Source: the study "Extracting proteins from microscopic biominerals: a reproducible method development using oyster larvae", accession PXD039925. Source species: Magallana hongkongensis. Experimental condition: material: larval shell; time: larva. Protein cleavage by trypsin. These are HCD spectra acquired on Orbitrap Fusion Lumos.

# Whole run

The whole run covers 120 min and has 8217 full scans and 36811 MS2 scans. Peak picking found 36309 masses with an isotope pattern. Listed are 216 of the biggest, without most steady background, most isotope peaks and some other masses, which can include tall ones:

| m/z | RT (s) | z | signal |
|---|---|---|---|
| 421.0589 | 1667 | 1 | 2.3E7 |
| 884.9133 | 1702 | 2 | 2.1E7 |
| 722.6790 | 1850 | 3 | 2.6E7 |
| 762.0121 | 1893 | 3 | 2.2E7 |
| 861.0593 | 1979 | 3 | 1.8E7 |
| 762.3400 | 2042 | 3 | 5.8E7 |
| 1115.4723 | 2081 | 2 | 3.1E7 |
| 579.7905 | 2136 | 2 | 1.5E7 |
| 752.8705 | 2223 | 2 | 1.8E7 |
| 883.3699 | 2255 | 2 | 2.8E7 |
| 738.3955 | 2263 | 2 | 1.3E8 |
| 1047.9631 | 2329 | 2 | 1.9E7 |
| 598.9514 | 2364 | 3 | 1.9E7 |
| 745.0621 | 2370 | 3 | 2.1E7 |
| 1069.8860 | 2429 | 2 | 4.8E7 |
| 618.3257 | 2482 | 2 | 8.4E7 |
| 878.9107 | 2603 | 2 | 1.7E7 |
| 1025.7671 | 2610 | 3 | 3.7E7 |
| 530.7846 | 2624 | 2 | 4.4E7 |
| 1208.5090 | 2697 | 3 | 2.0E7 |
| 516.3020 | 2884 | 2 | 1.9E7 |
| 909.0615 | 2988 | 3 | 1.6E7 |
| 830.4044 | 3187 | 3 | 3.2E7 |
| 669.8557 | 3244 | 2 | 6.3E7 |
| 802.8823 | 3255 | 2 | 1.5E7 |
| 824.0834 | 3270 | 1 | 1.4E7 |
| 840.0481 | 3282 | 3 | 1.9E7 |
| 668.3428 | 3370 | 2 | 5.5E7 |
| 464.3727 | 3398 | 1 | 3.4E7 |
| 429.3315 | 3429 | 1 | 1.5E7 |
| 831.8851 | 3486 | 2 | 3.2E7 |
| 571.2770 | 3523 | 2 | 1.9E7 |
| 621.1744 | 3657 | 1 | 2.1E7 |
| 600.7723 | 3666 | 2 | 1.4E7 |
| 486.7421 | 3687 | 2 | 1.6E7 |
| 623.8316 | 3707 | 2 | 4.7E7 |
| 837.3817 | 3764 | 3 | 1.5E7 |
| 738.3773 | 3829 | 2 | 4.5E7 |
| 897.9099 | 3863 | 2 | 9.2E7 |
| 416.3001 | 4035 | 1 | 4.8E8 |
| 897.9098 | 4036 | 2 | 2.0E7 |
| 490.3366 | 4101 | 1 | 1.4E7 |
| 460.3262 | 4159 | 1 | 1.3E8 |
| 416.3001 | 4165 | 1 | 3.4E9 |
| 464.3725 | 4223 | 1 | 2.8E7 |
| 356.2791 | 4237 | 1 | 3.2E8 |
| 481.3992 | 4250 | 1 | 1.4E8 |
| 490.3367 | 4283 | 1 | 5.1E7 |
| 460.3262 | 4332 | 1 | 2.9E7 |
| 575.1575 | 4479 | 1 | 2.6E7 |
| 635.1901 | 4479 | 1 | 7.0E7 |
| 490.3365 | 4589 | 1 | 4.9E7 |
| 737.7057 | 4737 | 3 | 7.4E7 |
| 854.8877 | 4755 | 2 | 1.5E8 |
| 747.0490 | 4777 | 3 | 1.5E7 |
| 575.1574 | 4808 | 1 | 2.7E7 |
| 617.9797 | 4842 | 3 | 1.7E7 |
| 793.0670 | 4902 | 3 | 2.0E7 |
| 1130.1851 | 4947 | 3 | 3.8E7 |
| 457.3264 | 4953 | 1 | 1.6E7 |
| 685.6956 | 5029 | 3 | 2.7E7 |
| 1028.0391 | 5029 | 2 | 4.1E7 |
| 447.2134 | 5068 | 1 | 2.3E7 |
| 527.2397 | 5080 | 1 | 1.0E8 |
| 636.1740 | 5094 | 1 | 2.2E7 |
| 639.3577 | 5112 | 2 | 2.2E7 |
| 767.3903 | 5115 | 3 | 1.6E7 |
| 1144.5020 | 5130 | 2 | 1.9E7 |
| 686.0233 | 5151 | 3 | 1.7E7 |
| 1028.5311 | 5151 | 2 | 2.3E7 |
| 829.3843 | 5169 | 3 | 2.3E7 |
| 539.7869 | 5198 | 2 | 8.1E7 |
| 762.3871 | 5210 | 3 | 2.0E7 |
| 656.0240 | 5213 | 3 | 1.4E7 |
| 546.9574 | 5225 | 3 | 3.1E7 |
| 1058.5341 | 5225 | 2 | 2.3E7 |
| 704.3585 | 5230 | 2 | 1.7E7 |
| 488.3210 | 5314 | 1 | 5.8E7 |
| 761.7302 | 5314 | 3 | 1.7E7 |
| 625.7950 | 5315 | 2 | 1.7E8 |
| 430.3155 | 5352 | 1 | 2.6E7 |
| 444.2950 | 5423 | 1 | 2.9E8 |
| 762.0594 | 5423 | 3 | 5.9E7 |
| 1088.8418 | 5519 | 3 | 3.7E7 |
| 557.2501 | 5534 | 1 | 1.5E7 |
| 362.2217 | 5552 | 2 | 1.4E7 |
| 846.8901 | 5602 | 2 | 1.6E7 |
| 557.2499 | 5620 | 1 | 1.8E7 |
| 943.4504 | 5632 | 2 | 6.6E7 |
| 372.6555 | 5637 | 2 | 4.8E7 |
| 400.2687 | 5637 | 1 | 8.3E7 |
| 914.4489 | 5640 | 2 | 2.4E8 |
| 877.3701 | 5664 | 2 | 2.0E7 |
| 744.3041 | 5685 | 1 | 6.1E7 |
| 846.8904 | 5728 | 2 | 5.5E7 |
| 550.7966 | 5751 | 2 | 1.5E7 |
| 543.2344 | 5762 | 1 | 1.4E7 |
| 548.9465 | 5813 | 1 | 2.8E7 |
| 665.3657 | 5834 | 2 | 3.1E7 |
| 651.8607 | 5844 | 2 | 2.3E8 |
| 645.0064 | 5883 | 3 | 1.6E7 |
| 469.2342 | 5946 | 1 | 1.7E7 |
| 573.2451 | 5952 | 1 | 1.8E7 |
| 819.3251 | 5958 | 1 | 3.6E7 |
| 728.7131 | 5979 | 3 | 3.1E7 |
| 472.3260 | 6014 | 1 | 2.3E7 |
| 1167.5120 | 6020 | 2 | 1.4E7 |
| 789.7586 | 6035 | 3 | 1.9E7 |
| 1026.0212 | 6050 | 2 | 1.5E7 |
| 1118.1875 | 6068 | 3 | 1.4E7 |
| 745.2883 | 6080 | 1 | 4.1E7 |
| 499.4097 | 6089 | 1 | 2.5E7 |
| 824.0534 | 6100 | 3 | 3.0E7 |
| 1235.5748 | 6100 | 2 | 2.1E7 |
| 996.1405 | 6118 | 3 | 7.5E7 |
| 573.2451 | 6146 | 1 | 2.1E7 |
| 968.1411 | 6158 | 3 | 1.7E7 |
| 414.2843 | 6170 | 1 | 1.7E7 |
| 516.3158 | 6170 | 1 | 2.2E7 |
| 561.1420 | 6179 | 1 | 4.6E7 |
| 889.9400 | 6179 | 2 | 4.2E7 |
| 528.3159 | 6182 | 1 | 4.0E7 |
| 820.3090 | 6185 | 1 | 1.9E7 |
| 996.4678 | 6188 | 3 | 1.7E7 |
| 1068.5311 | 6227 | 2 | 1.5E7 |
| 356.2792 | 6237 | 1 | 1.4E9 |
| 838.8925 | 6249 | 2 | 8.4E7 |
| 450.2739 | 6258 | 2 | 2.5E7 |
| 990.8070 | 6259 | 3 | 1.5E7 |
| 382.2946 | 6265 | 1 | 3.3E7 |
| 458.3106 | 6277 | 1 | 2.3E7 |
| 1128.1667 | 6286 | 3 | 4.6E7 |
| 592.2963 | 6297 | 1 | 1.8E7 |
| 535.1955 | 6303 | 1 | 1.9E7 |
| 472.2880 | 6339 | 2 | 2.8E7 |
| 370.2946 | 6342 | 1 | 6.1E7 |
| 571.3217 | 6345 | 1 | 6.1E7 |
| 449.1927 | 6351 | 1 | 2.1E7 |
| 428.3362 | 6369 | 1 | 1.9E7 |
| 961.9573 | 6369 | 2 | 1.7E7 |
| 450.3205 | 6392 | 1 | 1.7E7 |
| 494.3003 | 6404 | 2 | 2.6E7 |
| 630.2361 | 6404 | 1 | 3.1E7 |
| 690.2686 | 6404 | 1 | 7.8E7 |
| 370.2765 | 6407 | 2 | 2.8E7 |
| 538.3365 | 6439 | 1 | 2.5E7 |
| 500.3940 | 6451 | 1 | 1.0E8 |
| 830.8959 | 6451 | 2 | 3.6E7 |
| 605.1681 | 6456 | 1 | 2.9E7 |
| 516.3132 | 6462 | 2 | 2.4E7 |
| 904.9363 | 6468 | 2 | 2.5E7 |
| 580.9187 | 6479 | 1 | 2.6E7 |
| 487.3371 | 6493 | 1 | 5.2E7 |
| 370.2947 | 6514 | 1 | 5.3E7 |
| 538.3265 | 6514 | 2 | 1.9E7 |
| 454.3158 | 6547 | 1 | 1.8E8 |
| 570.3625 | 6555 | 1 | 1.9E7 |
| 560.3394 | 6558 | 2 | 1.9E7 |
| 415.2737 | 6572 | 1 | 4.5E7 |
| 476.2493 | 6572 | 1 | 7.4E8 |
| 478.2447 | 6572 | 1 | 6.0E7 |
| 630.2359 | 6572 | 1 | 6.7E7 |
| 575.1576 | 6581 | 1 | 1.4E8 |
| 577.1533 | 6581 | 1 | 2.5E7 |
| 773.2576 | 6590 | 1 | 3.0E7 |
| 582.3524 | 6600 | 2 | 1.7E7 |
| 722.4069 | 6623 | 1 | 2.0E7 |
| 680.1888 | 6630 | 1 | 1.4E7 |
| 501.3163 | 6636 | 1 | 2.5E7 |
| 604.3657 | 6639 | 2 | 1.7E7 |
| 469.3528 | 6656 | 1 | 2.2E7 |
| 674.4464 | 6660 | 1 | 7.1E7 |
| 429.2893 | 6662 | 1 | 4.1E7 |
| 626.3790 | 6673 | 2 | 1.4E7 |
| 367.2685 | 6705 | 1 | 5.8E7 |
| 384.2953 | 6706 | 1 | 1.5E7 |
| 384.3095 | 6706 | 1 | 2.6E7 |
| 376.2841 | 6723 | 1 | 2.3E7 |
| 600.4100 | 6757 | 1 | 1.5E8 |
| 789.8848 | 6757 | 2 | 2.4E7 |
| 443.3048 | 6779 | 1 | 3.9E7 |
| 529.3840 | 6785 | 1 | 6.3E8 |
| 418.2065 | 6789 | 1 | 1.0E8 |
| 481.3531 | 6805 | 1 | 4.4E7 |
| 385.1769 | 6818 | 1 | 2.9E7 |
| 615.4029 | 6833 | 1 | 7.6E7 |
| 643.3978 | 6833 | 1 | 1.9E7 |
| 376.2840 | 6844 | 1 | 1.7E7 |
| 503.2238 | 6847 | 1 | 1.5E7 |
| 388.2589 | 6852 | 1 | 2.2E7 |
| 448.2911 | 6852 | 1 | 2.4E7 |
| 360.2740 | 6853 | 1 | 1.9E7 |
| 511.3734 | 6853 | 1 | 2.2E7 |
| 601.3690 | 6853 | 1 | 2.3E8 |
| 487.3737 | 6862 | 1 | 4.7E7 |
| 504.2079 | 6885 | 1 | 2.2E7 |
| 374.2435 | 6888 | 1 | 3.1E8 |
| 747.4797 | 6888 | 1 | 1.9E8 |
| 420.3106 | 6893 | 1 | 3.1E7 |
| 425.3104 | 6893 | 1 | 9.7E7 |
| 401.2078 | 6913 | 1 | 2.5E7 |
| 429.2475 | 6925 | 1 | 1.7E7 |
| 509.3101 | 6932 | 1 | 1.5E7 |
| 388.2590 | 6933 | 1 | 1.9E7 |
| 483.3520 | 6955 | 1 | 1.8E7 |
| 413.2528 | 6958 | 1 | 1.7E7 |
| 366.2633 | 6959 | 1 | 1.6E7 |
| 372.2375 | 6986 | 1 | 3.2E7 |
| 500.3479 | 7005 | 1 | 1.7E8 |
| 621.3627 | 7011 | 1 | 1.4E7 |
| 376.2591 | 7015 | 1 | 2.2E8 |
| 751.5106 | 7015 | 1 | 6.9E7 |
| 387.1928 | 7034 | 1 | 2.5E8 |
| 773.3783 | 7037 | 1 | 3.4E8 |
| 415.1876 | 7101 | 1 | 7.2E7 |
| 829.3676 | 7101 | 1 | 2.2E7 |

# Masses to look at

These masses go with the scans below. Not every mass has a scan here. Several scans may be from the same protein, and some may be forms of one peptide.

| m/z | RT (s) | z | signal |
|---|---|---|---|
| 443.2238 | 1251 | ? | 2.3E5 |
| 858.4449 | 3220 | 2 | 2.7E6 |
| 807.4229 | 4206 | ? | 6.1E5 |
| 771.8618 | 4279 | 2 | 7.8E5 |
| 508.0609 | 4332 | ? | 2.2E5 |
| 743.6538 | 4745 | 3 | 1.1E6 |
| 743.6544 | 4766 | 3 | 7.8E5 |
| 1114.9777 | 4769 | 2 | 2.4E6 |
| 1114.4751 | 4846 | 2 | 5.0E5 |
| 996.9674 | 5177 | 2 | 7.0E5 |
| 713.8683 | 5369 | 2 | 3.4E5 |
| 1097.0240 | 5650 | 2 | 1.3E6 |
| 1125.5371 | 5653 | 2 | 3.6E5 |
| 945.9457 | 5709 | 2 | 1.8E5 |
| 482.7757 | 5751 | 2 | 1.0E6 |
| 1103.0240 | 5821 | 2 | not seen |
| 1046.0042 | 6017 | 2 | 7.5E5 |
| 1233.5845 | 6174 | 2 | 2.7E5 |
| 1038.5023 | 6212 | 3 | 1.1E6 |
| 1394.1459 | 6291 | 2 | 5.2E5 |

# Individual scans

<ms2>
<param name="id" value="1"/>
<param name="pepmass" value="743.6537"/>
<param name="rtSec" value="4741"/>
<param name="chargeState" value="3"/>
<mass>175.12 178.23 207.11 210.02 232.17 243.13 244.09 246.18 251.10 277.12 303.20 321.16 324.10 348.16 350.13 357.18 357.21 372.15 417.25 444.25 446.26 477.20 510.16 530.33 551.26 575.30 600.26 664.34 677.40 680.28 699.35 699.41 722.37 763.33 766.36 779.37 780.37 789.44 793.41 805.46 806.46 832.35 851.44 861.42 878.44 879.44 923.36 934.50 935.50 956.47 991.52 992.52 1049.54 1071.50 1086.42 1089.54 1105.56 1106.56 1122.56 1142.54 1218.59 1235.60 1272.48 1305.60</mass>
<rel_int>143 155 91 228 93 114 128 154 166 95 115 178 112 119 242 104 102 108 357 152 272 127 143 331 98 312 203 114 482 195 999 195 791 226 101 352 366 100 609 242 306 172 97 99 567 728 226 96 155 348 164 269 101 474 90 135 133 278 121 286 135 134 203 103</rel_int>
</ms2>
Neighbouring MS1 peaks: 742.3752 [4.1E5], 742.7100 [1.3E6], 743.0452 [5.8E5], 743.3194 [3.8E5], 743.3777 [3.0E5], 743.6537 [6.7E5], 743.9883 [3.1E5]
Peptide: IDQQDYC[Carbamidomethyl]YADYAFEAEVK with an M+1 precursor
Match confidence: 99%
Peak labels: y2 at 246.18 | internal-AFE at 348.16 | internal-YAD at 350.13 | b3 at 357.18 | y3-H2O at 357.21 | internal-DQQ at 372.15 | y4 at 446.26 | internal-FEAE at 477.20 | internal-C[Carbamidomethyl]YAD at 510.16 | y5 at 575.30 | b5 at 600.26 | y6 at 722.37 | b6 at 763.33 | y7 at 793.41 | b7 at 923.36 | y8 at 956.47 | y9 at 1071.50 | b8 at 1086.42 | y10 at 1142.54 | b10 at 1272.48 | y11 at 1305.60

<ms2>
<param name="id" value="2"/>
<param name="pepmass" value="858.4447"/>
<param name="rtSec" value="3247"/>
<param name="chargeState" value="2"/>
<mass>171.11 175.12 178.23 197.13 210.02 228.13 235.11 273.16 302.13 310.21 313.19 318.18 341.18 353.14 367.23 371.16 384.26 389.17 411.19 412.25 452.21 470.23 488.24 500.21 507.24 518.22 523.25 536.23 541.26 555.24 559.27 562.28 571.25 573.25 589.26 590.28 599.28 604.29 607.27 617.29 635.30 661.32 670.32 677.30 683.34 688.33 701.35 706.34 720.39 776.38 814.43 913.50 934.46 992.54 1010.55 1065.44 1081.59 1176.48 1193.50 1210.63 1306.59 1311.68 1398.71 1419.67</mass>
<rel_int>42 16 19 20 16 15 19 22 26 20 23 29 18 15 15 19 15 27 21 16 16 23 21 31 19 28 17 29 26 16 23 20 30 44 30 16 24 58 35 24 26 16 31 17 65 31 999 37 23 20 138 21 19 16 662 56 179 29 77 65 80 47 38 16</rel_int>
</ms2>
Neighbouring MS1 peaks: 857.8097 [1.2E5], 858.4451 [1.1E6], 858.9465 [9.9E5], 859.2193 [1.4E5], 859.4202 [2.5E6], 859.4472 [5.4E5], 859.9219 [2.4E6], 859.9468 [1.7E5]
Peptide: VAFSTEAPVLPPSEGSK
Match confidence: 99%
Peak labels: b2 at 171.11 | internal-PV at 197.13 | internal-FS at 235.11 | internal-TEA at 302.13 | internal-PVL at 310.21 | b3 at 318.18 | internal-PSEG at 371.16 | internal-STEA at 389.17 | internal-PPSE at 411.19 | y5 at 507.24 | internal-PPSEGS at 555.24 | y6 at 604.29 | b6-H2O at 617.29 | b6 at 635.30 | y7-H2O at 683.34 | b7-H2O at 688.33 | y7 at 701.35 | b7 at 706.34 | y8 at 814.43 | y9 at 913.50 | y10-H2O at 992.54 | y10 at 1010.55 | y11 at 1081.59 | y12 at 1210.63 | y13 at 1311.68 | y14 at 1398.71

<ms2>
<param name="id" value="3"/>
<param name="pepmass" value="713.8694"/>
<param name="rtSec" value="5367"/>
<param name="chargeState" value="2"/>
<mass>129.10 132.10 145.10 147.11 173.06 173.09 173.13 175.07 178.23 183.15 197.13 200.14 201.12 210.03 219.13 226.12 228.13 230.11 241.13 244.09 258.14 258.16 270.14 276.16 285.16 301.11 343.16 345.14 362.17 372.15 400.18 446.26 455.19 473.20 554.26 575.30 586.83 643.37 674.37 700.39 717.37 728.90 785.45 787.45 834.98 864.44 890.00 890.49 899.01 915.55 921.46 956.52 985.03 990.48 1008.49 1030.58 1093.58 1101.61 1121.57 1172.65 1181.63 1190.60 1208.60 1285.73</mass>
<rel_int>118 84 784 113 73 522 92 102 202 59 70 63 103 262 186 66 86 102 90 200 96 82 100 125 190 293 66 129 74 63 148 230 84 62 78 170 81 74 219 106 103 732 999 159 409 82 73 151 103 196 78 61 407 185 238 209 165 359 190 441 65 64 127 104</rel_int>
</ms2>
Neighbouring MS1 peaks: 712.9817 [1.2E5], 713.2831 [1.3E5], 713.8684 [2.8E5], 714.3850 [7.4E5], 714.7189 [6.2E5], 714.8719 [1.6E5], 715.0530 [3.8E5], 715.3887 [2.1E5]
Peptide: TRPQFSFGSLSSI
Match confidence: 90%
Peak labels: y1 at 132.10 | y2-H2O at 201.12 | y2 at 219.13 | b2-NH3 at 241.13 | b2 at 258.16 | b6 at 717.37 | b7 at 864.44 | b8 at 921.46 | b9-H2O at 990.48 | b9 at 1008.49 | a10 at 1093.58 | b10 at 1121.57 | b11-H2O at 1190.60 | b11 at 1208.60

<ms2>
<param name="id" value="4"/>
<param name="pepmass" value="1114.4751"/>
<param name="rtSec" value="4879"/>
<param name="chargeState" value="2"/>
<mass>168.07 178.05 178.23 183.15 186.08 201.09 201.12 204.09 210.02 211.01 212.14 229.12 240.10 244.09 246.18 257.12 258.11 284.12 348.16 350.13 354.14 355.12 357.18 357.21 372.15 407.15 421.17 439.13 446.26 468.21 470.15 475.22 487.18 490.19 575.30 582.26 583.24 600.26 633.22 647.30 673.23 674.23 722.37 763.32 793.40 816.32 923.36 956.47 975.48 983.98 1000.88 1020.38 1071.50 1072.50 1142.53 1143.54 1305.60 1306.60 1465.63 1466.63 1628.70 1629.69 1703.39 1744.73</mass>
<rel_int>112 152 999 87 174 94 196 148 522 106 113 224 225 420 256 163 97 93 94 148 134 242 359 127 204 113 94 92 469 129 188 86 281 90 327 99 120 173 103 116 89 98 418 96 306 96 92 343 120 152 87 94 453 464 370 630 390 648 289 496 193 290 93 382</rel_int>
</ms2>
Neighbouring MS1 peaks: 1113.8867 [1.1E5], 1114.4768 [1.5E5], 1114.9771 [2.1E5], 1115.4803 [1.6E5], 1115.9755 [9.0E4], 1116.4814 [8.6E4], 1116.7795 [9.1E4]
Peptide: IDQQDYC[Carbamidomethyl]YADYAFEAEVK
Match confidence: 99%
Peak labels: a2 at 201.12 | b2 at 229.12 | y2 at 246.18 | internal-AFE at 348.16 | internal-YAD at 350.13 | b3 at 357.18 | y3-H2O at 357.21 | internal-DQQ at 372.15 | internal-QDY at 407.15 | internal-ADYA at 421.17 | internal-DYC[Carbamidomethyl] at 439.13 | y4 at 446.26 | b4-NH3 at 468.21 | internal-DQQD at 487.18 | y5 at 575.30 | b5-H2O at 582.26 | b5-NH3 at 583.24 | b5 at 600.26 | y6 at 722.37 | b6 at 763.32 | y7 at 793.40 | b7 at 923.36 | y8 at 956.47 | y9 at 1071.50 | y9 isotope at 1072.50 | y10 at 1142.53 | y11 at 1305.60 | y12 at 1465.63 | y12 isotope at 1466.63 | y13 at 1628.70 | y13 isotope at 1629.69

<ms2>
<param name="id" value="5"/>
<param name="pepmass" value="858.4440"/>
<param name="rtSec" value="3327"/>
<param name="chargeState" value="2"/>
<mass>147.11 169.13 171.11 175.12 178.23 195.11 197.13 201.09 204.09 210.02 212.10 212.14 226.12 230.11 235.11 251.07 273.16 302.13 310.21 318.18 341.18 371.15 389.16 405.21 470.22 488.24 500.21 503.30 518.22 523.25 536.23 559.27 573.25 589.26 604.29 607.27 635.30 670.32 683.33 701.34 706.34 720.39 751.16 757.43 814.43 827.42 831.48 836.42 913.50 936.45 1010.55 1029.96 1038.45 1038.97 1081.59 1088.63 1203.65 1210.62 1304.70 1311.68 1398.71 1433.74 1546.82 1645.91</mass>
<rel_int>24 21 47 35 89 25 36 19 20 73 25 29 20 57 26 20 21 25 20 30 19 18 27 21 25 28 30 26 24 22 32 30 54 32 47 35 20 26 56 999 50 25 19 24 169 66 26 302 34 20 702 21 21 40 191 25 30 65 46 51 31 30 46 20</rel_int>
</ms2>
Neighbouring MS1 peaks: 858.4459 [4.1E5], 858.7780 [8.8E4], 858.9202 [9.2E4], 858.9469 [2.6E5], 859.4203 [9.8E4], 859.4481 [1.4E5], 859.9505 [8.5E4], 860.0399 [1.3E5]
Same precursor as scan 2. Recurring here: that scan's y7, y8, y9, y10, y11, y12, y13 and y14.
Peptide: VAFSTEAPVLPPSEGSK
Match confidence: 99%
Peak labels: y1 at 147.11 | internal-PV-CO at 169.13 | b2 at 171.11 | internal-PP at 195.11 | internal-PV at 197.13 | internal-EA at 201.09 | internal-FS at 235.11 | y3-H2O at 273.16 | internal-TEA at 302.13 | internal-PVL at 310.21 | b3 at 318.18 | internal-PSEG at 371.15 | internal-STEA at 389.16 | b4 at 405.21 | y6 at 604.29 | b6 at 635.30 | y7-H2O at 683.33 | y7 at 701.34 | b7 at 706.34 | y8 at 814.43 | y9 at 913.50 | y10 at 1010.55 | y11 at 1081.59 | y12 at 1210.62 | y13 at 1311.68 | y14 at 1398.71

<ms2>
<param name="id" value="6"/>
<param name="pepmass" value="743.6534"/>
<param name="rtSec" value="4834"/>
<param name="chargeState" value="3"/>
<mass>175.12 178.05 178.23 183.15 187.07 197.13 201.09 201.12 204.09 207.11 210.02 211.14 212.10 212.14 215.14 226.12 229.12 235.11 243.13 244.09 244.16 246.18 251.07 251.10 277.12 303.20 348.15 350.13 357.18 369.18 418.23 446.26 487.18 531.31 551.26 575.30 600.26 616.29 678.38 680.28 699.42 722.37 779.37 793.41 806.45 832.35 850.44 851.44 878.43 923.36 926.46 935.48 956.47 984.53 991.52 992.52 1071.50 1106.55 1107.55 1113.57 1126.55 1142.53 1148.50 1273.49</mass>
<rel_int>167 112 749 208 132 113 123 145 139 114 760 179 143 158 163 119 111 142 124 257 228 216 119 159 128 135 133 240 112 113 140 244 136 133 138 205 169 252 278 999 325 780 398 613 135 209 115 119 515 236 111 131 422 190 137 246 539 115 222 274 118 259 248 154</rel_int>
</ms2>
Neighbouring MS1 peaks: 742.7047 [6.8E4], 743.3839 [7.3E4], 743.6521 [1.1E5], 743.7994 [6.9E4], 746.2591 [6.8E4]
Peptide: IDQQDYC[Carbamidomethyl]YADYAFEAEVK with an M+1 precursor
Match confidence: 99%
Peak labels: a2 at 201.12 | b2 at 229.12 | y2 at 246.18 | internal-AFE at 348.15 | internal-YAD at 350.13 | b3 at 357.18 | y4 at 446.26 | internal-DQQD at 487.18 | y5 at 575.30 | b5 at 600.26 | y6 at 722.37 | y7 at 793.41 | b7 at 923.36 | y8 at 956.47 | y9 at 1071.50 | y10 at 1142.53

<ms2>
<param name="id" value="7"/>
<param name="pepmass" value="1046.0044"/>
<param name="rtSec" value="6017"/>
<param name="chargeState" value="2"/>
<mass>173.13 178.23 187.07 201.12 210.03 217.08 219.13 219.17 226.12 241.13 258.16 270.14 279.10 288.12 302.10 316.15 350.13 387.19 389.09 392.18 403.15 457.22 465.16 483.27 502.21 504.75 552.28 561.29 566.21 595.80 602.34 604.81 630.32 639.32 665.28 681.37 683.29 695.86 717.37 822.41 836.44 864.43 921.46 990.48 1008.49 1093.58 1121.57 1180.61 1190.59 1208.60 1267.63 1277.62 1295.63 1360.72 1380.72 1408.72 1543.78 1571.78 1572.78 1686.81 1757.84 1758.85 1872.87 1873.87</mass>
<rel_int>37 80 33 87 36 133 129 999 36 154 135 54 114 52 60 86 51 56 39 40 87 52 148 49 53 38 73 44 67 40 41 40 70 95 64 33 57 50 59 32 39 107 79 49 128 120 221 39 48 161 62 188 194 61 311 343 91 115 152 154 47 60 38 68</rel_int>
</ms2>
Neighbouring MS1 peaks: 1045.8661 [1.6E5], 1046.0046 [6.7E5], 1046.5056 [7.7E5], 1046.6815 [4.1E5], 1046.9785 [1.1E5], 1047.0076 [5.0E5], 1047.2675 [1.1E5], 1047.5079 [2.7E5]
Relative to scan 3, the neutral mass is about 664.27 Da heavier. The peaks in common include that scan's b2, b6, b7, b8, b9, b10 and b11.
Peptide: TRPQFSFGSLSSIYDADTV
Match confidence: 99%
Peak labels: internal-DA at 187.07 | y2-H2O at 201.12 | internal-DT at 217.08 | y2 at 219.13 | internal-PQ at 226.12 | b2-NH3 at 241.13 | b2 at 258.16 | internal-YD at 279.10 | internal-ADT at 288.12 | internal-DAD at 302.10 | y3-H2O at 316.15 | internal-YDA at 350.13 | y4-H2O at 387.19 | internal-IYD at 392.18 | internal-DADT at 403.15 | internal-YDAD at 465.16 | b4 at 483.27 | y5-H2O at 502.21 | b9++ at 504.75 | b10-H2O++ at 552.28 | b10++ at 561.29 | b11-H2O++ at 595.80 | b11++ at 604.81 | b12-H2O++ at 639.32 | y6-H2O at 665.28 | y6 at 683.29 | b13-H2O++ at 695.86 | b6 at 717.37 | a7 at 836.44 | b7 at 864.43 | b8 at 921.46 | b9-H2O at 990.48 | b9 at 1008.49 | a10 at 1093.58 | b10 at 1121.57 | a11 at 1180.61 | b11-H2O at 1190.59 | b11 at 1208.60 | a12 at 1267.63 | b12-H2O at 1277.62 | b12 at 1295.63 | a13 at 1380.72 | b13 at 1408.72 | a14 at 1543.78 | b14 at 1571.78 | b14 isotope at 1572.78 | b15 at 1686.81 | b16 at 1757.84 | b16 isotope at 1758.85 | b17 at 1872.87 | b17 isotope at 1873.87

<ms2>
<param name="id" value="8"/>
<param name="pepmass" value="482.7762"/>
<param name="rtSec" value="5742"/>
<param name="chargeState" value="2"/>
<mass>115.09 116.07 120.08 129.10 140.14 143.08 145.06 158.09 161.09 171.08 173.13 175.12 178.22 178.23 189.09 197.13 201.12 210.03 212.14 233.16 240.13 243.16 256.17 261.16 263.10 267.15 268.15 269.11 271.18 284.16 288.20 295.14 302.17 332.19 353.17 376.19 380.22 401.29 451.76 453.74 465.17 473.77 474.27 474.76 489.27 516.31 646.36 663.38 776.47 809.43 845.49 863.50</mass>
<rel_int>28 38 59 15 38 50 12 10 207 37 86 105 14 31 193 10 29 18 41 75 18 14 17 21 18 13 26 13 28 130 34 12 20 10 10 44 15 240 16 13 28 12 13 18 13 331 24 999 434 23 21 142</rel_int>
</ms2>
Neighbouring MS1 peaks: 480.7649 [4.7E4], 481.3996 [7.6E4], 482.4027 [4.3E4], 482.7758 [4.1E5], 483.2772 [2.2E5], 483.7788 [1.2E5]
Peptide: TSIFDILR
Match confidence: 99%
Peak labels: imm F at 120.08 | y1-NH3 at 158.09 | a2 at 161.09 | b2-H2O at 171.08 | internal-SI-CO at 173.13 | y1 at 175.12 | b2 at 189.09 | internal-SI at 201.12 | internal-IF-CO at 233.16 | internal-IF at 261.16 | internal-FD at 263.10 | y2-NH3 at 271.18 | b3-H2O at 284.16 | y2 at 288.20 | b3 at 302.17 | y5++ at 332.19 | internal-IFD at 376.19 | y3 at 401.29 | precursor-H2O++ at 473.77 | precursor-NH3++ at 474.27 | internal-IFDI at 489.27 | y4 at 516.31 | y5-NH3 at 646.36 | y5 at 663.38 | y6 at 776.47 | y7-H2O at 845.49 | y7 at 863.50

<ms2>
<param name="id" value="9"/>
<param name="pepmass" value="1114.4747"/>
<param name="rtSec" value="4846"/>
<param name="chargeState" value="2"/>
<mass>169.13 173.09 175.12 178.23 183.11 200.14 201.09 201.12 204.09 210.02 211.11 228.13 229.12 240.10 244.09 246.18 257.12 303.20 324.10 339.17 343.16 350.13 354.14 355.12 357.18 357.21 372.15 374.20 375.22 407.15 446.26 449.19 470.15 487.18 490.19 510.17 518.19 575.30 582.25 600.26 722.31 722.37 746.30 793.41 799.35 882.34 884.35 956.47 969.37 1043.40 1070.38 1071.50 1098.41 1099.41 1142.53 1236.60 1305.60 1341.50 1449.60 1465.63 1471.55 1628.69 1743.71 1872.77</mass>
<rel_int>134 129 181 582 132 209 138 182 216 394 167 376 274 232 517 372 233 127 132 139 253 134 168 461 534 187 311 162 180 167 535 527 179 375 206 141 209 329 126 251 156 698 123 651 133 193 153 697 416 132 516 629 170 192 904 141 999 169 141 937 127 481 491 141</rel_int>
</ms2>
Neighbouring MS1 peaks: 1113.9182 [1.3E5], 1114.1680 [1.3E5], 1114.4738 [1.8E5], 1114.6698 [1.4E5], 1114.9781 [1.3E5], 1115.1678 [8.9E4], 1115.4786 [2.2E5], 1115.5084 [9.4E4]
The same precursor as scan 4. Shared peaks include scan 4's y6, y7, y8, y9, y10, y11, y12 and y13.
Peptide: IDQQDYC[Carbamidomethyl]YADYAFEAEVK
Match confidence: 99%
Peak labels: internal-EA-CO at 173.09 | internal-EA at 201.09 | a2 at 201.12 | b2-H2O at 211.11 | b2 at 229.12 | internal-DQ at 244.09 | y2 at 246.18 | internal-QQ at 257.12 | internal-YC[Carbamidomethyl] at 324.10 | b3-H2O at 339.17 | internal-YAD at 350.13 | b3 at 357.18 | y3-H2O at 357.21 | internal-DQQ at 372.15 | y3 at 375.22 | internal-QDY at 407.15 | y4 at 446.26 | internal-DQQD at 487.18 | internal-C[Carbamidomethyl]YAD at 510.17 | y5 at 575.30 | b5-H2O at 582.25 | b5 at 600.26 | y6 at 722.37 | b6-NH3 at 746.30 | y7 at 793.41 | y8 at 956.47 | y9 at 1071.50 | y10 at 1142.53 | y11 at 1305.60 | y12 at 1465.63 | y13 at 1628.69 | y14 at 1743.71

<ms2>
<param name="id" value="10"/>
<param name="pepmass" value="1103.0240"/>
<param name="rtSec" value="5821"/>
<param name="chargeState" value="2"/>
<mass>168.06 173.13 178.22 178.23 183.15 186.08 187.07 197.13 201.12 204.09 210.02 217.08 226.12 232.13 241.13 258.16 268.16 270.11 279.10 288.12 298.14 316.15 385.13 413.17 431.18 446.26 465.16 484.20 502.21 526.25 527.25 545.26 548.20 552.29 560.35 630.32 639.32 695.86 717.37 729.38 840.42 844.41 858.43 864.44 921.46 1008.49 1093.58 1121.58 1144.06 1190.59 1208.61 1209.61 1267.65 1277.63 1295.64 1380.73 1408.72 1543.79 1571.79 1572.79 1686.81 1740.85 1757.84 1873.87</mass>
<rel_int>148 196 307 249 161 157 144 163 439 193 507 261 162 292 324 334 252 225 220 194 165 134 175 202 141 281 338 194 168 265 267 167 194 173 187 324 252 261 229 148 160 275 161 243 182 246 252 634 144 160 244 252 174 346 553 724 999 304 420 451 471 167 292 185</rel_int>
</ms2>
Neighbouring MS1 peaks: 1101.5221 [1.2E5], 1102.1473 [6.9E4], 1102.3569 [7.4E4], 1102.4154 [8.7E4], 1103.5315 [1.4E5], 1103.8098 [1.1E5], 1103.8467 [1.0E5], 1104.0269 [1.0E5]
Relative to scan 7, the neutral mass is about 114.04 Da heavier. Recurring here: scan 7's b9, b10, b11, b12, b13, b14, b15 and b16.
Peptide: TRPQFSFGSLSSIYDADTVN
Match confidence: 99%
Peak labels: internal-SL-CO at 173.13 | internal-DA at 187.07 | internal-SL at 201.12 | internal-DT at 217.08 | internal-PQ at 226.12 | y2 at 232.13 | b2-NH3 at 241.13 | b2 at 258.16 | internal-ADT-H2O at 270.11 | internal-YD at 279.10 | internal-ADT at 288.12 | y3-NH3 at 316.15 | y4-NH3 at 431.18 | internal-YDAD at 465.16 | y5-NH3 at 502.21 | b10-H2O++ at 552.29 | b12-H2O++ at 639.32 | b13-H2O++ at 695.86 | b6 at 717.37 | b7 at 864.44 | b8 at 921.46 | b9 at 1008.49 | a10 at 1093.58 | b10 at 1121.58 | b11-H2O at 1190.59 | b11 at 1208.61 | b11 isotope at 1209.61 | a12 at 1267.65 | b12-H2O at 1277.63 | b12 at 1295.64 | a13 at 1380.73 | b13 at 1408.72 | a14 at 1543.79 | b14 at 1571.79 | b14 isotope at 1572.79 | b15 at 1686.81 | b16 at 1757.84

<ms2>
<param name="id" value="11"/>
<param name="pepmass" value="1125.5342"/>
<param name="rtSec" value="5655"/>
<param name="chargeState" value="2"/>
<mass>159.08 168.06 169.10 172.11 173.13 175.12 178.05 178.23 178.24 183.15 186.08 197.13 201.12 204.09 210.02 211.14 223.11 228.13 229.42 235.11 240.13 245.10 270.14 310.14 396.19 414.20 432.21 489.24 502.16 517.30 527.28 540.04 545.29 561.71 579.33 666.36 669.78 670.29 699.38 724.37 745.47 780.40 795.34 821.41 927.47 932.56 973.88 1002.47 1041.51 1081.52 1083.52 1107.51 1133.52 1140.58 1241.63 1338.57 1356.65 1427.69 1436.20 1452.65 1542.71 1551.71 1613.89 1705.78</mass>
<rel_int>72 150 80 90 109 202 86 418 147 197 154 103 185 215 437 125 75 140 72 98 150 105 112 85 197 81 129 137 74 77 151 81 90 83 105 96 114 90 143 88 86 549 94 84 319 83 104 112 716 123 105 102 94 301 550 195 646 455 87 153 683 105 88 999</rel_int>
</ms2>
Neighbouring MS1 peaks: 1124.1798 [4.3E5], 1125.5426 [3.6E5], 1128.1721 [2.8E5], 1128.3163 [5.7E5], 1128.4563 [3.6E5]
Peptide: GSLSSIYDADTVNFGGSSFGLR
Match confidence: 99%
Peak labels: internal-SL-CO at 173.13 | y1 at 175.12 | internal-SL at 201.12 | internal-SF at 235.11 | b3-H2O at 240.13 | b5-H2O at 414.20 | b5 at 432.21 | a6 at 517.30 | b6-H2O at 527.28 | b6 at 545.29 | y5 at 579.33 | y6 at 666.36 | y8 at 780.40 | y9 at 927.47 | y10 at 1041.51 | y11 at 1140.58 | y12 at 1241.63 | y13 at 1356.65 | y14 at 1427.69 | b14-H2O at 1452.65 | y15 at 1542.71 | y16 at 1705.78

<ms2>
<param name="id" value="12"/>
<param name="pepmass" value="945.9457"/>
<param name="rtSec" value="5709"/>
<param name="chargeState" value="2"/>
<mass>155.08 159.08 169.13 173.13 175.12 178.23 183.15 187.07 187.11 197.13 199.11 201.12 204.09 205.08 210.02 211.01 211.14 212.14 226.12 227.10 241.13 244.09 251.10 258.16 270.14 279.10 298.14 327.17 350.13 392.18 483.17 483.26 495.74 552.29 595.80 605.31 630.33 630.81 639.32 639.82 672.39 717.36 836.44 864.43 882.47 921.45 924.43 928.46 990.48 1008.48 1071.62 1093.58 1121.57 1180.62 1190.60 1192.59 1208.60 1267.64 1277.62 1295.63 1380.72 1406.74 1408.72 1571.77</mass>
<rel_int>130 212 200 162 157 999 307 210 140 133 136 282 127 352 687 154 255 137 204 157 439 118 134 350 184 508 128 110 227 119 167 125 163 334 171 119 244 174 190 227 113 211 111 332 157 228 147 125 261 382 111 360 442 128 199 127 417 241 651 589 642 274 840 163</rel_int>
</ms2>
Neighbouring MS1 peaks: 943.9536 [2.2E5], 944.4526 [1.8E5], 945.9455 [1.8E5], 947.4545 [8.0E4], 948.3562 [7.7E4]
Relative to scan 7, this peptide measures about 200.12 Da lighter. The peaks in common include that scan's b7, b8, b9, b10, b11, b12, b13 and b14. Moved by the same mass: that scan's y6 to 483.17 (y4 here).
Peptide: TRPQFSFGSLSSIYDAD
Match confidence: 99%
Peak labels: internal-SL-CO at 173.13 | y2-H2O at 187.07 | internal-SL at 201.12 | y2 at 205.08 | internal-PQ at 226.12 | b2-NH3 at 241.13 | internal-YD-CO at 251.10 | b2 at 258.16 | internal-YD at 279.10 | internal-YDA at 350.13 | internal-IYD at 392.18 | y4 at 483.17 | b4 at 483.26 | b9-H2O++ at 495.74 | b10-H2O++ at 552.29 | b11-H2O++ at 595.80 | b5 at 630.33 | b12-H2O++ at 639.32 | b12-NH3++ at 639.82 | b6 at 717.36 | a7 at 836.44 | b7 at 864.43 | b8 at 921.45 | b9-H2O at 990.48 | b9 at 1008.48 | a10 at 1093.58 | b10 at 1121.57 | b11-H2O at 1190.60 | b11 at 1208.60 | a12 at 1267.64 | b12-H2O at 1277.62 | b12 at 1295.63 | a13 at 1380.72 | b13 at 1408.72 | b14 at 1571.77

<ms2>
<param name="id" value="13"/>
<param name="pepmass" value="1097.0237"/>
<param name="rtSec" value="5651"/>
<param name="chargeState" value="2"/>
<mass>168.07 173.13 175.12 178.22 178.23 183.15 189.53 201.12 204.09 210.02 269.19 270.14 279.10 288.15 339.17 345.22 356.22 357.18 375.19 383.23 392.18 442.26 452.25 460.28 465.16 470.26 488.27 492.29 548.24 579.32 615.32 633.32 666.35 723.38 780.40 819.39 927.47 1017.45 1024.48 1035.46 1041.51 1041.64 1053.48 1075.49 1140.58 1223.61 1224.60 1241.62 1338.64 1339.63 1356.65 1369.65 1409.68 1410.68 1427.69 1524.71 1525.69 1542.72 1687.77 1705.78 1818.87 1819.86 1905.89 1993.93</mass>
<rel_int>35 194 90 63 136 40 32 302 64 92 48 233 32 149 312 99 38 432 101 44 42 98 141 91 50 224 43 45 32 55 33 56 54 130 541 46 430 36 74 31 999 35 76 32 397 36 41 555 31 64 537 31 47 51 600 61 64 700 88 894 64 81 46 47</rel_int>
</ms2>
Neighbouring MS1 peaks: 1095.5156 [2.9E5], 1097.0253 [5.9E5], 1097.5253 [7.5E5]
Relative to scan 11, the neutral mass is about 57.02 Da lighter. The peaks in common include that scan's y9, y10, y11, y12, y13, y14, y15 and y16. Moved by the same mass: that scan's b5 to 375.19 (b4 here), b6 to 488.27 (b5 here).
Peptide: SLSSIYDADTVNFGGSSFGLR
Match confidence: 99%
Peak labels: a2 at 173.13 | y1 at 175.12 | b2 at 201.12 | b3-H2O at 270.14 | internal-YD at 279.10 | b3 at 288.15 | y3 at 345.22 | b4-H2O at 357.18 | b4 at 375.19 | internal-IYD at 392.18 | a5 at 460.28 | internal-YDAD at 465.16 | b5-H2O at 470.26 | b5 at 488.27 | y4 at 492.29 | y5 at 579.32 | b6-H2O at 633.32 | y6 at 666.35 | y7 at 723.38 | y8 at 780.40 | b8-H2O at 819.39 | y9 at 927.47 | y10-NH3 at 1024.48 | b10-H2O at 1035.46 | y10 at 1041.51 | b10 at 1053.48 | y11 at 1140.58 | y12-H2O at 1223.61 | y12-NH3 at 1224.60 | y12 at 1241.62 | y13-H2O at 1338.64 | y13-NH3 at 1339.63 | y13 at 1356.65 | y14-H2O at 1409.68 | y14-NH3 at 1410.68 | y14 at 1427.69 | y15-H2O at 1524.71 | y15-NH3 at 1525.69 | y15 at 1542.72 | y16-H2O at 1687.77 | y16 at 1705.78 | y17 at 1818.87 | y17 isotope at 1819.86 | y18 at 1905.89

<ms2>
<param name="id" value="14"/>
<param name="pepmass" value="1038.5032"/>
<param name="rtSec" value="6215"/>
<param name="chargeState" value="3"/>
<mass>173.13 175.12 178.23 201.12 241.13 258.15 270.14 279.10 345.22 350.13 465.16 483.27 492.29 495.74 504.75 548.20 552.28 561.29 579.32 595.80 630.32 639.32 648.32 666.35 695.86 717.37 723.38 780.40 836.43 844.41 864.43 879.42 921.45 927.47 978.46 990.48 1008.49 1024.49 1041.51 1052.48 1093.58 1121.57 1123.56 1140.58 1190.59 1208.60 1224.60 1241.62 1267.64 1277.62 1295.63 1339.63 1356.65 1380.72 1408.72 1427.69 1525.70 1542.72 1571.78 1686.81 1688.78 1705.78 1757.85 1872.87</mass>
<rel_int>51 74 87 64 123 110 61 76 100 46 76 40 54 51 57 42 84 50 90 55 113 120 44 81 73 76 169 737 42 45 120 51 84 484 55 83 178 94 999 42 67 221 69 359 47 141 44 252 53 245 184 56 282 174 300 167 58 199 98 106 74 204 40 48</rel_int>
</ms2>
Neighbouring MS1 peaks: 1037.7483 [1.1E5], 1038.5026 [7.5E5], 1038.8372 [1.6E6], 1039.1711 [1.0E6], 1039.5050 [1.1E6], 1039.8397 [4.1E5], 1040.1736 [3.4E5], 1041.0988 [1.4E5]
Relative to scan 11, the neutral mass is about 863.43 Da heavier. The peaks in common include that scan's y9, y10, y11, y12, y13, y14, y15 and y16. Moved by the same mass: that scan's b5 to 1295.63 (b12 here), b6 to 1408.72 (b13 here).
Peptide: TRPQFSFGSLSSIYDADTVNFGGSSFGLR
Match confidence: 99%
Peak labels: internal-SL-CO at 173.13 | y1 at 175.12 | internal-SL at 201.12 | b2-NH3 at 241.13 | b2 at 258.15 | internal-YD at 279.10 | y3 at 345.22 | internal-YDA at 350.13 | internal-YDAD at 465.16 | b4 at 483.27 | y4 at 492.29 | b9-H2O++ at 495.74 | b9++ at 504.75 | b10-H2O++ at 552.28 | b10++ at 561.29 | y5 at 579.32 | b11-H2O++ at 595.80 | b12-H2O++ at 639.32 | b12++ at 648.32 | y6 at 666.35 | b13-H2O++ at 695.86 | b6 at 717.37 | y7 at 723.38 | y8 at 780.40 | b7 at 864.43 | b16++ at 879.42 | b8 at 921.45 | y9 at 927.47 | b18-H2O++ at 978.46 | b9-H2O at 990.48 | b9 at 1008.49 | y10-NH3 at 1024.49 | y10 at 1041.51 | a10 at 1093.58 | b10 at 1121.57 | y11 at 1140.58 | b11-H2O at 1190.59 | b11 at 1208.60 | y12 at 1241.62 | a12 at 1267.64 | b12-H2O at 1277.62 | b12 at 1295.63 | y13-NH3 at 1339.63 | y13 at 1356.65 | a13 at 1380.72 | b13 at 1408.72 | y14 at 1427.69 | y15-NH3 at 1525.70 | y15 at 1542.72 | b14 at 1571.78 | b15 at 1686.81 | y16 at 1705.78 | b16 at 1757.85 | b17 at 1872.87

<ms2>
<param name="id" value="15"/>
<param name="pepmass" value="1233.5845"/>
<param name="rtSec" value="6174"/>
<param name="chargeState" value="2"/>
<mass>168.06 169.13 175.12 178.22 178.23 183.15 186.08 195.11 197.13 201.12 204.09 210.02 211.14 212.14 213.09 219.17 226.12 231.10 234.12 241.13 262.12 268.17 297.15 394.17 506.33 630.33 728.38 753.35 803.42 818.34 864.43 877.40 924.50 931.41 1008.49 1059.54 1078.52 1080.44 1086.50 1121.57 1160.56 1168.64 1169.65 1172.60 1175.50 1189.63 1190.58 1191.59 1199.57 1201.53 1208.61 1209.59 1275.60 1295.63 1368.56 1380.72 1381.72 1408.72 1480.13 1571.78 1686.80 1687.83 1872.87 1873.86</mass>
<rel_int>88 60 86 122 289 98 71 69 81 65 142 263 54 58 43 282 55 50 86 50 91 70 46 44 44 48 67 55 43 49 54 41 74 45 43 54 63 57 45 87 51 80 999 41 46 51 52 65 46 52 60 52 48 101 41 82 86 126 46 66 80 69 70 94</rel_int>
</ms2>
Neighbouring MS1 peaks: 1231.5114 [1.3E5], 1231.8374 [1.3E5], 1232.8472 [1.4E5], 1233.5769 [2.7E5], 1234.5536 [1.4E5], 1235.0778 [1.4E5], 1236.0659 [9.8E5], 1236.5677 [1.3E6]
Relative to scan 10, this peptide measures about 261.12 Da heavier. Recurring here: that scan's b7, b9, b10, b11, b12, b13, b14 and b15.
Peptide: TRPQFSFGSLSSIYDADTVNFGG
Match confidence: 99%
Peak labels: b2-NH3 at 241.13 | y3-H2O at 262.12 | y4 at 394.17 | b5 at 630.33 | b7 at 864.43 | b9 at 1008.49 | b10 at 1121.57 | b11-H2O at 1190.58 | b11-H2O isotope at 1191.59 | b11 at 1208.61 | b12 at 1295.63 | a13 at 1380.72 | a13 isotope at 1381.72 | b13 at 1408.72 | b14 at 1571.78 | b15 at 1686.80 | b17 at 1872.87 | b17 isotope at 1873.86

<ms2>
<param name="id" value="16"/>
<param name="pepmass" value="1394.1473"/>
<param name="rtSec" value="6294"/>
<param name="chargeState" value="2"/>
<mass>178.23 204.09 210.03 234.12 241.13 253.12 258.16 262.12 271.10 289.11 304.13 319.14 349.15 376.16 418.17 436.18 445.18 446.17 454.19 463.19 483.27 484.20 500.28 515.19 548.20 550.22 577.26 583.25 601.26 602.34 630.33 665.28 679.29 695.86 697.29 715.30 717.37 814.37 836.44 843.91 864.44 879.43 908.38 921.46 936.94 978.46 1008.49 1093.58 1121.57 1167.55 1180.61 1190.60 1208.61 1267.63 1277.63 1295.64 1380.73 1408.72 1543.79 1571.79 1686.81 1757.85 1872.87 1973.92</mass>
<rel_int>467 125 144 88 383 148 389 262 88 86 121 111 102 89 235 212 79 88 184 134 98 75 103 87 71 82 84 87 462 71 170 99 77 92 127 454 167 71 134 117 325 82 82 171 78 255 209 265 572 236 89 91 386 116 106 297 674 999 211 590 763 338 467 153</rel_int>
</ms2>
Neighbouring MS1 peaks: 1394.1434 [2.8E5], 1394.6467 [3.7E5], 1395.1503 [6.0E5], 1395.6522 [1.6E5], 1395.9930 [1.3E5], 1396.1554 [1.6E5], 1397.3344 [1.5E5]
Compared with scan 15, the neutral mass is about 321.13 Da heavier. Recurring here: that scan's b9, b10, b11, b12, b13, b14, b15 and b17. Moved by the same mass: scan 15's y4 to 715.30 (y7 here).
Peptide: TRPQFSFGSLSSIYDADTVNFGGSSF
Match confidence: 99%
Peak labels: internal-NF-CO at 234.12 | b2-NH3 at 241.13 | y2 at 253.12 | b2 at 258.16 | internal-NF at 262.12 | internal-GGSS at 289.11 | internal-NFG at 319.14 | internal-FGGS at 349.15 | internal-NFGG at 376.16 | y5-H2O at 436.18 | y5 at 454.19 | b4 at 483.27 | y6-H2O at 583.25 | y6 at 601.26 | a5 at 602.34 | b5 at 630.33 | b13-H2O++ at 695.86 | y7-H2O at 697.29 | y7 at 715.30 | b6 at 717.37 | y8 at 814.37 | a7 at 836.44 | b15++ at 843.91 | b7 at 864.44 | b16++ at 879.43 | b8 at 921.46 | b17++ at 936.94 | b18-H2O++ at 978.46 | b9 at 1008.49 | a10 at 1093.58 | b10 at 1121.57 | b21++ at 1167.55 | a11 at 1180.61 | b11-H2O at 1190.60 | b11 at 1208.61 | b12-H2O at 1277.63 | b12 at 1295.64 | a13 at 1380.73 | b13 at 1408.72 | a14 at 1543.79 | b14 at 1571.79 | b15 at 1686.81 | b16 at 1757.85 | b17 at 1872.87 | b18 at 1973.92

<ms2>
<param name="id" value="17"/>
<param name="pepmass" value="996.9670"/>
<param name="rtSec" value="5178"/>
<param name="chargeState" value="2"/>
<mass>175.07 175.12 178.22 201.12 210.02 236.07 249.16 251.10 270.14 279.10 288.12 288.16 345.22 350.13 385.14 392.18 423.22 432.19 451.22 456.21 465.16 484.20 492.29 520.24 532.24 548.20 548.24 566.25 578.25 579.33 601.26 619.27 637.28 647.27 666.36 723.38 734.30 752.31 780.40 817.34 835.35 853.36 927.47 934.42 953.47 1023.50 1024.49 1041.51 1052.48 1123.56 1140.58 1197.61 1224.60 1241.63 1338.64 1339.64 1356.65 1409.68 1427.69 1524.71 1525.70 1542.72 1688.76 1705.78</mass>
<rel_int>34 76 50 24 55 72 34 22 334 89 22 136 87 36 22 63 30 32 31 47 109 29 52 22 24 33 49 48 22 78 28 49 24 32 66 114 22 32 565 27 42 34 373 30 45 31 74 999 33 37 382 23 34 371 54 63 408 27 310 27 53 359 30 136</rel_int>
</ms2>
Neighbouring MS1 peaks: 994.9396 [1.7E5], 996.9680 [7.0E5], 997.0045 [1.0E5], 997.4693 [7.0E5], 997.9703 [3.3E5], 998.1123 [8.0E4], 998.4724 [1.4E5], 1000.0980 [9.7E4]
Against scan 13, the neutral mass is about 200.11 Da lighter. The peaks in common include that scan's y9, y10, y11, y12, y13, y14, y15 and y16. Shifted by that mass: that scan's b4 to 175.07 (b2 here), b5 to 288.16 (b3 here), b10 to 853.36 (b8 here).
Peptide: SSIYDADTVNFGGSSFGLR
Match confidence: 99%
Peak labels: b2 at 175.07 | y1 at 175.12 | internal-SI at 201.12 | internal-YD-CO at 251.10 | b3-H2O at 270.14 | internal-YD at 279.10 | internal-ADT at 288.12 | b3 at 288.16 | y3 at 345.22 | internal-YDA at 350.13 | internal-IYD at 392.18 | a4 at 423.22 | b4 at 451.22 | internal-YDAD at 465.16 | y4 at 492.29 | b5-H2O at 548.24 | b5 at 566.25 | y5 at 579.33 | b6-H2O at 619.27 | b6 at 637.28 | y6 at 666.36 | y7 at 723.38 | b7-H2O at 734.30 | b7 at 752.31 | y8 at 780.40 | b8-H2O at 835.35 | b8 at 853.36 | y9 at 927.47 | b9-H2O at 934.42 | y10-H2O at 1023.50 | y10-NH3 at 1024.49 | y10 at 1041.51 | y11-NH3 at 1123.56 | y11 at 1140.58 | y12-NH3 at 1224.60 | y12 at 1241.63 | y13-H2O at 1338.64 | y13-NH3 at 1339.64 | y13 at 1356.65 | y14-H2O at 1409.68 | y14 at 1427.69 | y15-H2O at 1524.71 | y15-NH3 at 1525.70 | y15 at 1542.72 | y16-NH3 at 1688.76 | y16 at 1705.78

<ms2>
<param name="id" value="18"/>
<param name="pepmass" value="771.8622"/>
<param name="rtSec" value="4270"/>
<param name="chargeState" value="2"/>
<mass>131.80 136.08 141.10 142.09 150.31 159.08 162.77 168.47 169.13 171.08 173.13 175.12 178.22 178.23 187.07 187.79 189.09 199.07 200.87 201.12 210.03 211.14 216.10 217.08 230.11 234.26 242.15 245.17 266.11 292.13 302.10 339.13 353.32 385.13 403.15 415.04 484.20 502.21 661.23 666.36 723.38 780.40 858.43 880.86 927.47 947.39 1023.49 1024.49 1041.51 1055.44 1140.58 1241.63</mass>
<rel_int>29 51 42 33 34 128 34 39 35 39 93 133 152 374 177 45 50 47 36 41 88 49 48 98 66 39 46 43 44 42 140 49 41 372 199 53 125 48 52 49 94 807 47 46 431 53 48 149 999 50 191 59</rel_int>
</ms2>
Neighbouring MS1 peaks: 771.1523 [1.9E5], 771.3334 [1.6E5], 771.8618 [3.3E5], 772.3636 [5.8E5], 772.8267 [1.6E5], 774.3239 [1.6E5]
Relative to scan 17, the neutral mass is about 450.21 Da lighter. The peaks in common include scan 17's y1, y6, y7, y8, y9, y10, y11 and y12. Moved by the same mass: that scan's b6 to 187.07 (b2 here), b7 to 302.10 (b3 here), b8 to 403.15 (b4 here).
Peptide: DADTVNFGGSSFGLR
Match confidence: 99%
Peak labels: a2 at 159.08 | internal-TV-CO at 173.13 | y1 at 175.12 | b2 at 187.07 | internal-DT-CO at 189.09 | internal-DT-H2O at 199.07 | internal-TV at 201.12 | internal-DT at 217.08 | internal-SFG at 292.13 | b3 at 302.10 | b4-H2O at 385.13 | b4 at 403.15 | b5-H2O at 484.20 | b5 at 502.21 | y6 at 666.36 | y7 at 723.38 | y8 at 780.40 | y9 at 927.47 | y10-NH3 at 1024.49 | y10 at 1041.51 | y11 at 1140.58 | y12 at 1241.63

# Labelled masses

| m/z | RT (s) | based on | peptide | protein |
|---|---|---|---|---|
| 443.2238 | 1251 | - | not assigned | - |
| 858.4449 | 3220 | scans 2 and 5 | VAFSTEAPVLPPSEGSK | Nerve growth factor-related domain-containing protein (A0A8W8JA00) |
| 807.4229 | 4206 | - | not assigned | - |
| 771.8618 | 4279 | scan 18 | DADTVNFGGSSFGLR | Uncharacterized protein (A0A8W8NUN4) |
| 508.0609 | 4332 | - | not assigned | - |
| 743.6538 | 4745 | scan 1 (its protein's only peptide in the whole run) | IDQQDYC[Carbamidomethyl]YADYAFEAEVK with an M+1 precursor | NTR domain-containing protein (A0A8W8M4Z4) (rests on one peptide) |
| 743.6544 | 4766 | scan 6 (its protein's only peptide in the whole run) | IDQQDYC[Carbamidomethyl]YADYAFEAEVK with an M+1 precursor | NTR domain-containing protein (A0A8W8M4Z4) (rests on one peptide) |
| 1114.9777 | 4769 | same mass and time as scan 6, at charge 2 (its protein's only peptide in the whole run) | IDQQDYC[Carbamidomethyl]YADYAFEAEVK with an M+1 precursor | NTR domain-containing protein (A0A8W8M4Z4) (rests on one peptide) |
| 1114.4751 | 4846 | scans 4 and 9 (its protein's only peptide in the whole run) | IDQQDYC[Carbamidomethyl]YADYAFEAEVK | NTR domain-containing protein (A0A8W8M4Z4) (rests on one peptide) |
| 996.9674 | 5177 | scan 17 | SSIYDADTVNFGGSSFGLR | Uncharacterized protein (A0A8W8NUN4) |
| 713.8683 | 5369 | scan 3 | TRPQFSFGSLSSI | Uncharacterized protein (A0A8W8NUN4) |
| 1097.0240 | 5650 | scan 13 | SLSSIYDADTVNFGGSSFGLR | Uncharacterized protein (A0A8W8NUN4) |
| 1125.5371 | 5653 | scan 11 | GSLSSIYDADTVNFGGSSFGLR | Uncharacterized protein (A0A8W8NUN4) |
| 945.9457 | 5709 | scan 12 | TRPQFSFGSLSSIYDAD | Uncharacterized protein (A0A8W8NUN4) |
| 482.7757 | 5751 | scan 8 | TSIFDILR | Nerve growth factor-related domain-containing protein (A0A8W8JA00) |
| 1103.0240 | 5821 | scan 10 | TRPQFSFGSLSSIYDADTVN | Uncharacterized protein (A0A8W8NUN4) |
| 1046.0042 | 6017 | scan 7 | TRPQFSFGSLSSIYDADTV | Uncharacterized protein (A0A8W8NUN4) |
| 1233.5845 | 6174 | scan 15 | TRPQFSFGSLSSIYDADTVNFGG | Uncharacterized protein (A0A8W8NUN4) |
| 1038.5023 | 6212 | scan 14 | TRPQFSFGSLSSIYDADTVNFGGSSFGLR | Uncharacterized protein (A0A8W8NUN4) |
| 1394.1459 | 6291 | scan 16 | TRPQFSFGSLSSIYDADTVNFGGSSF | Uncharacterized protein (A0A8W8NUN4) |

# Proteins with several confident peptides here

- Scans 2, 5 and 8: 2 peptides of Nerve growth factor-related domain-containing protein (A0A8W8JA00, Magallana gigas). These scans cover residues 79-95 and 279-286 of its 288 residues.
- Scans 3, 7, 10, 11, 12, 13, 14, 15, 16, 17 and 18: 11 peptides of Uncharacterized protein (A0A8W8NUN4, Magallana gigas). These scans cover residues 38-66 of its 132 residues.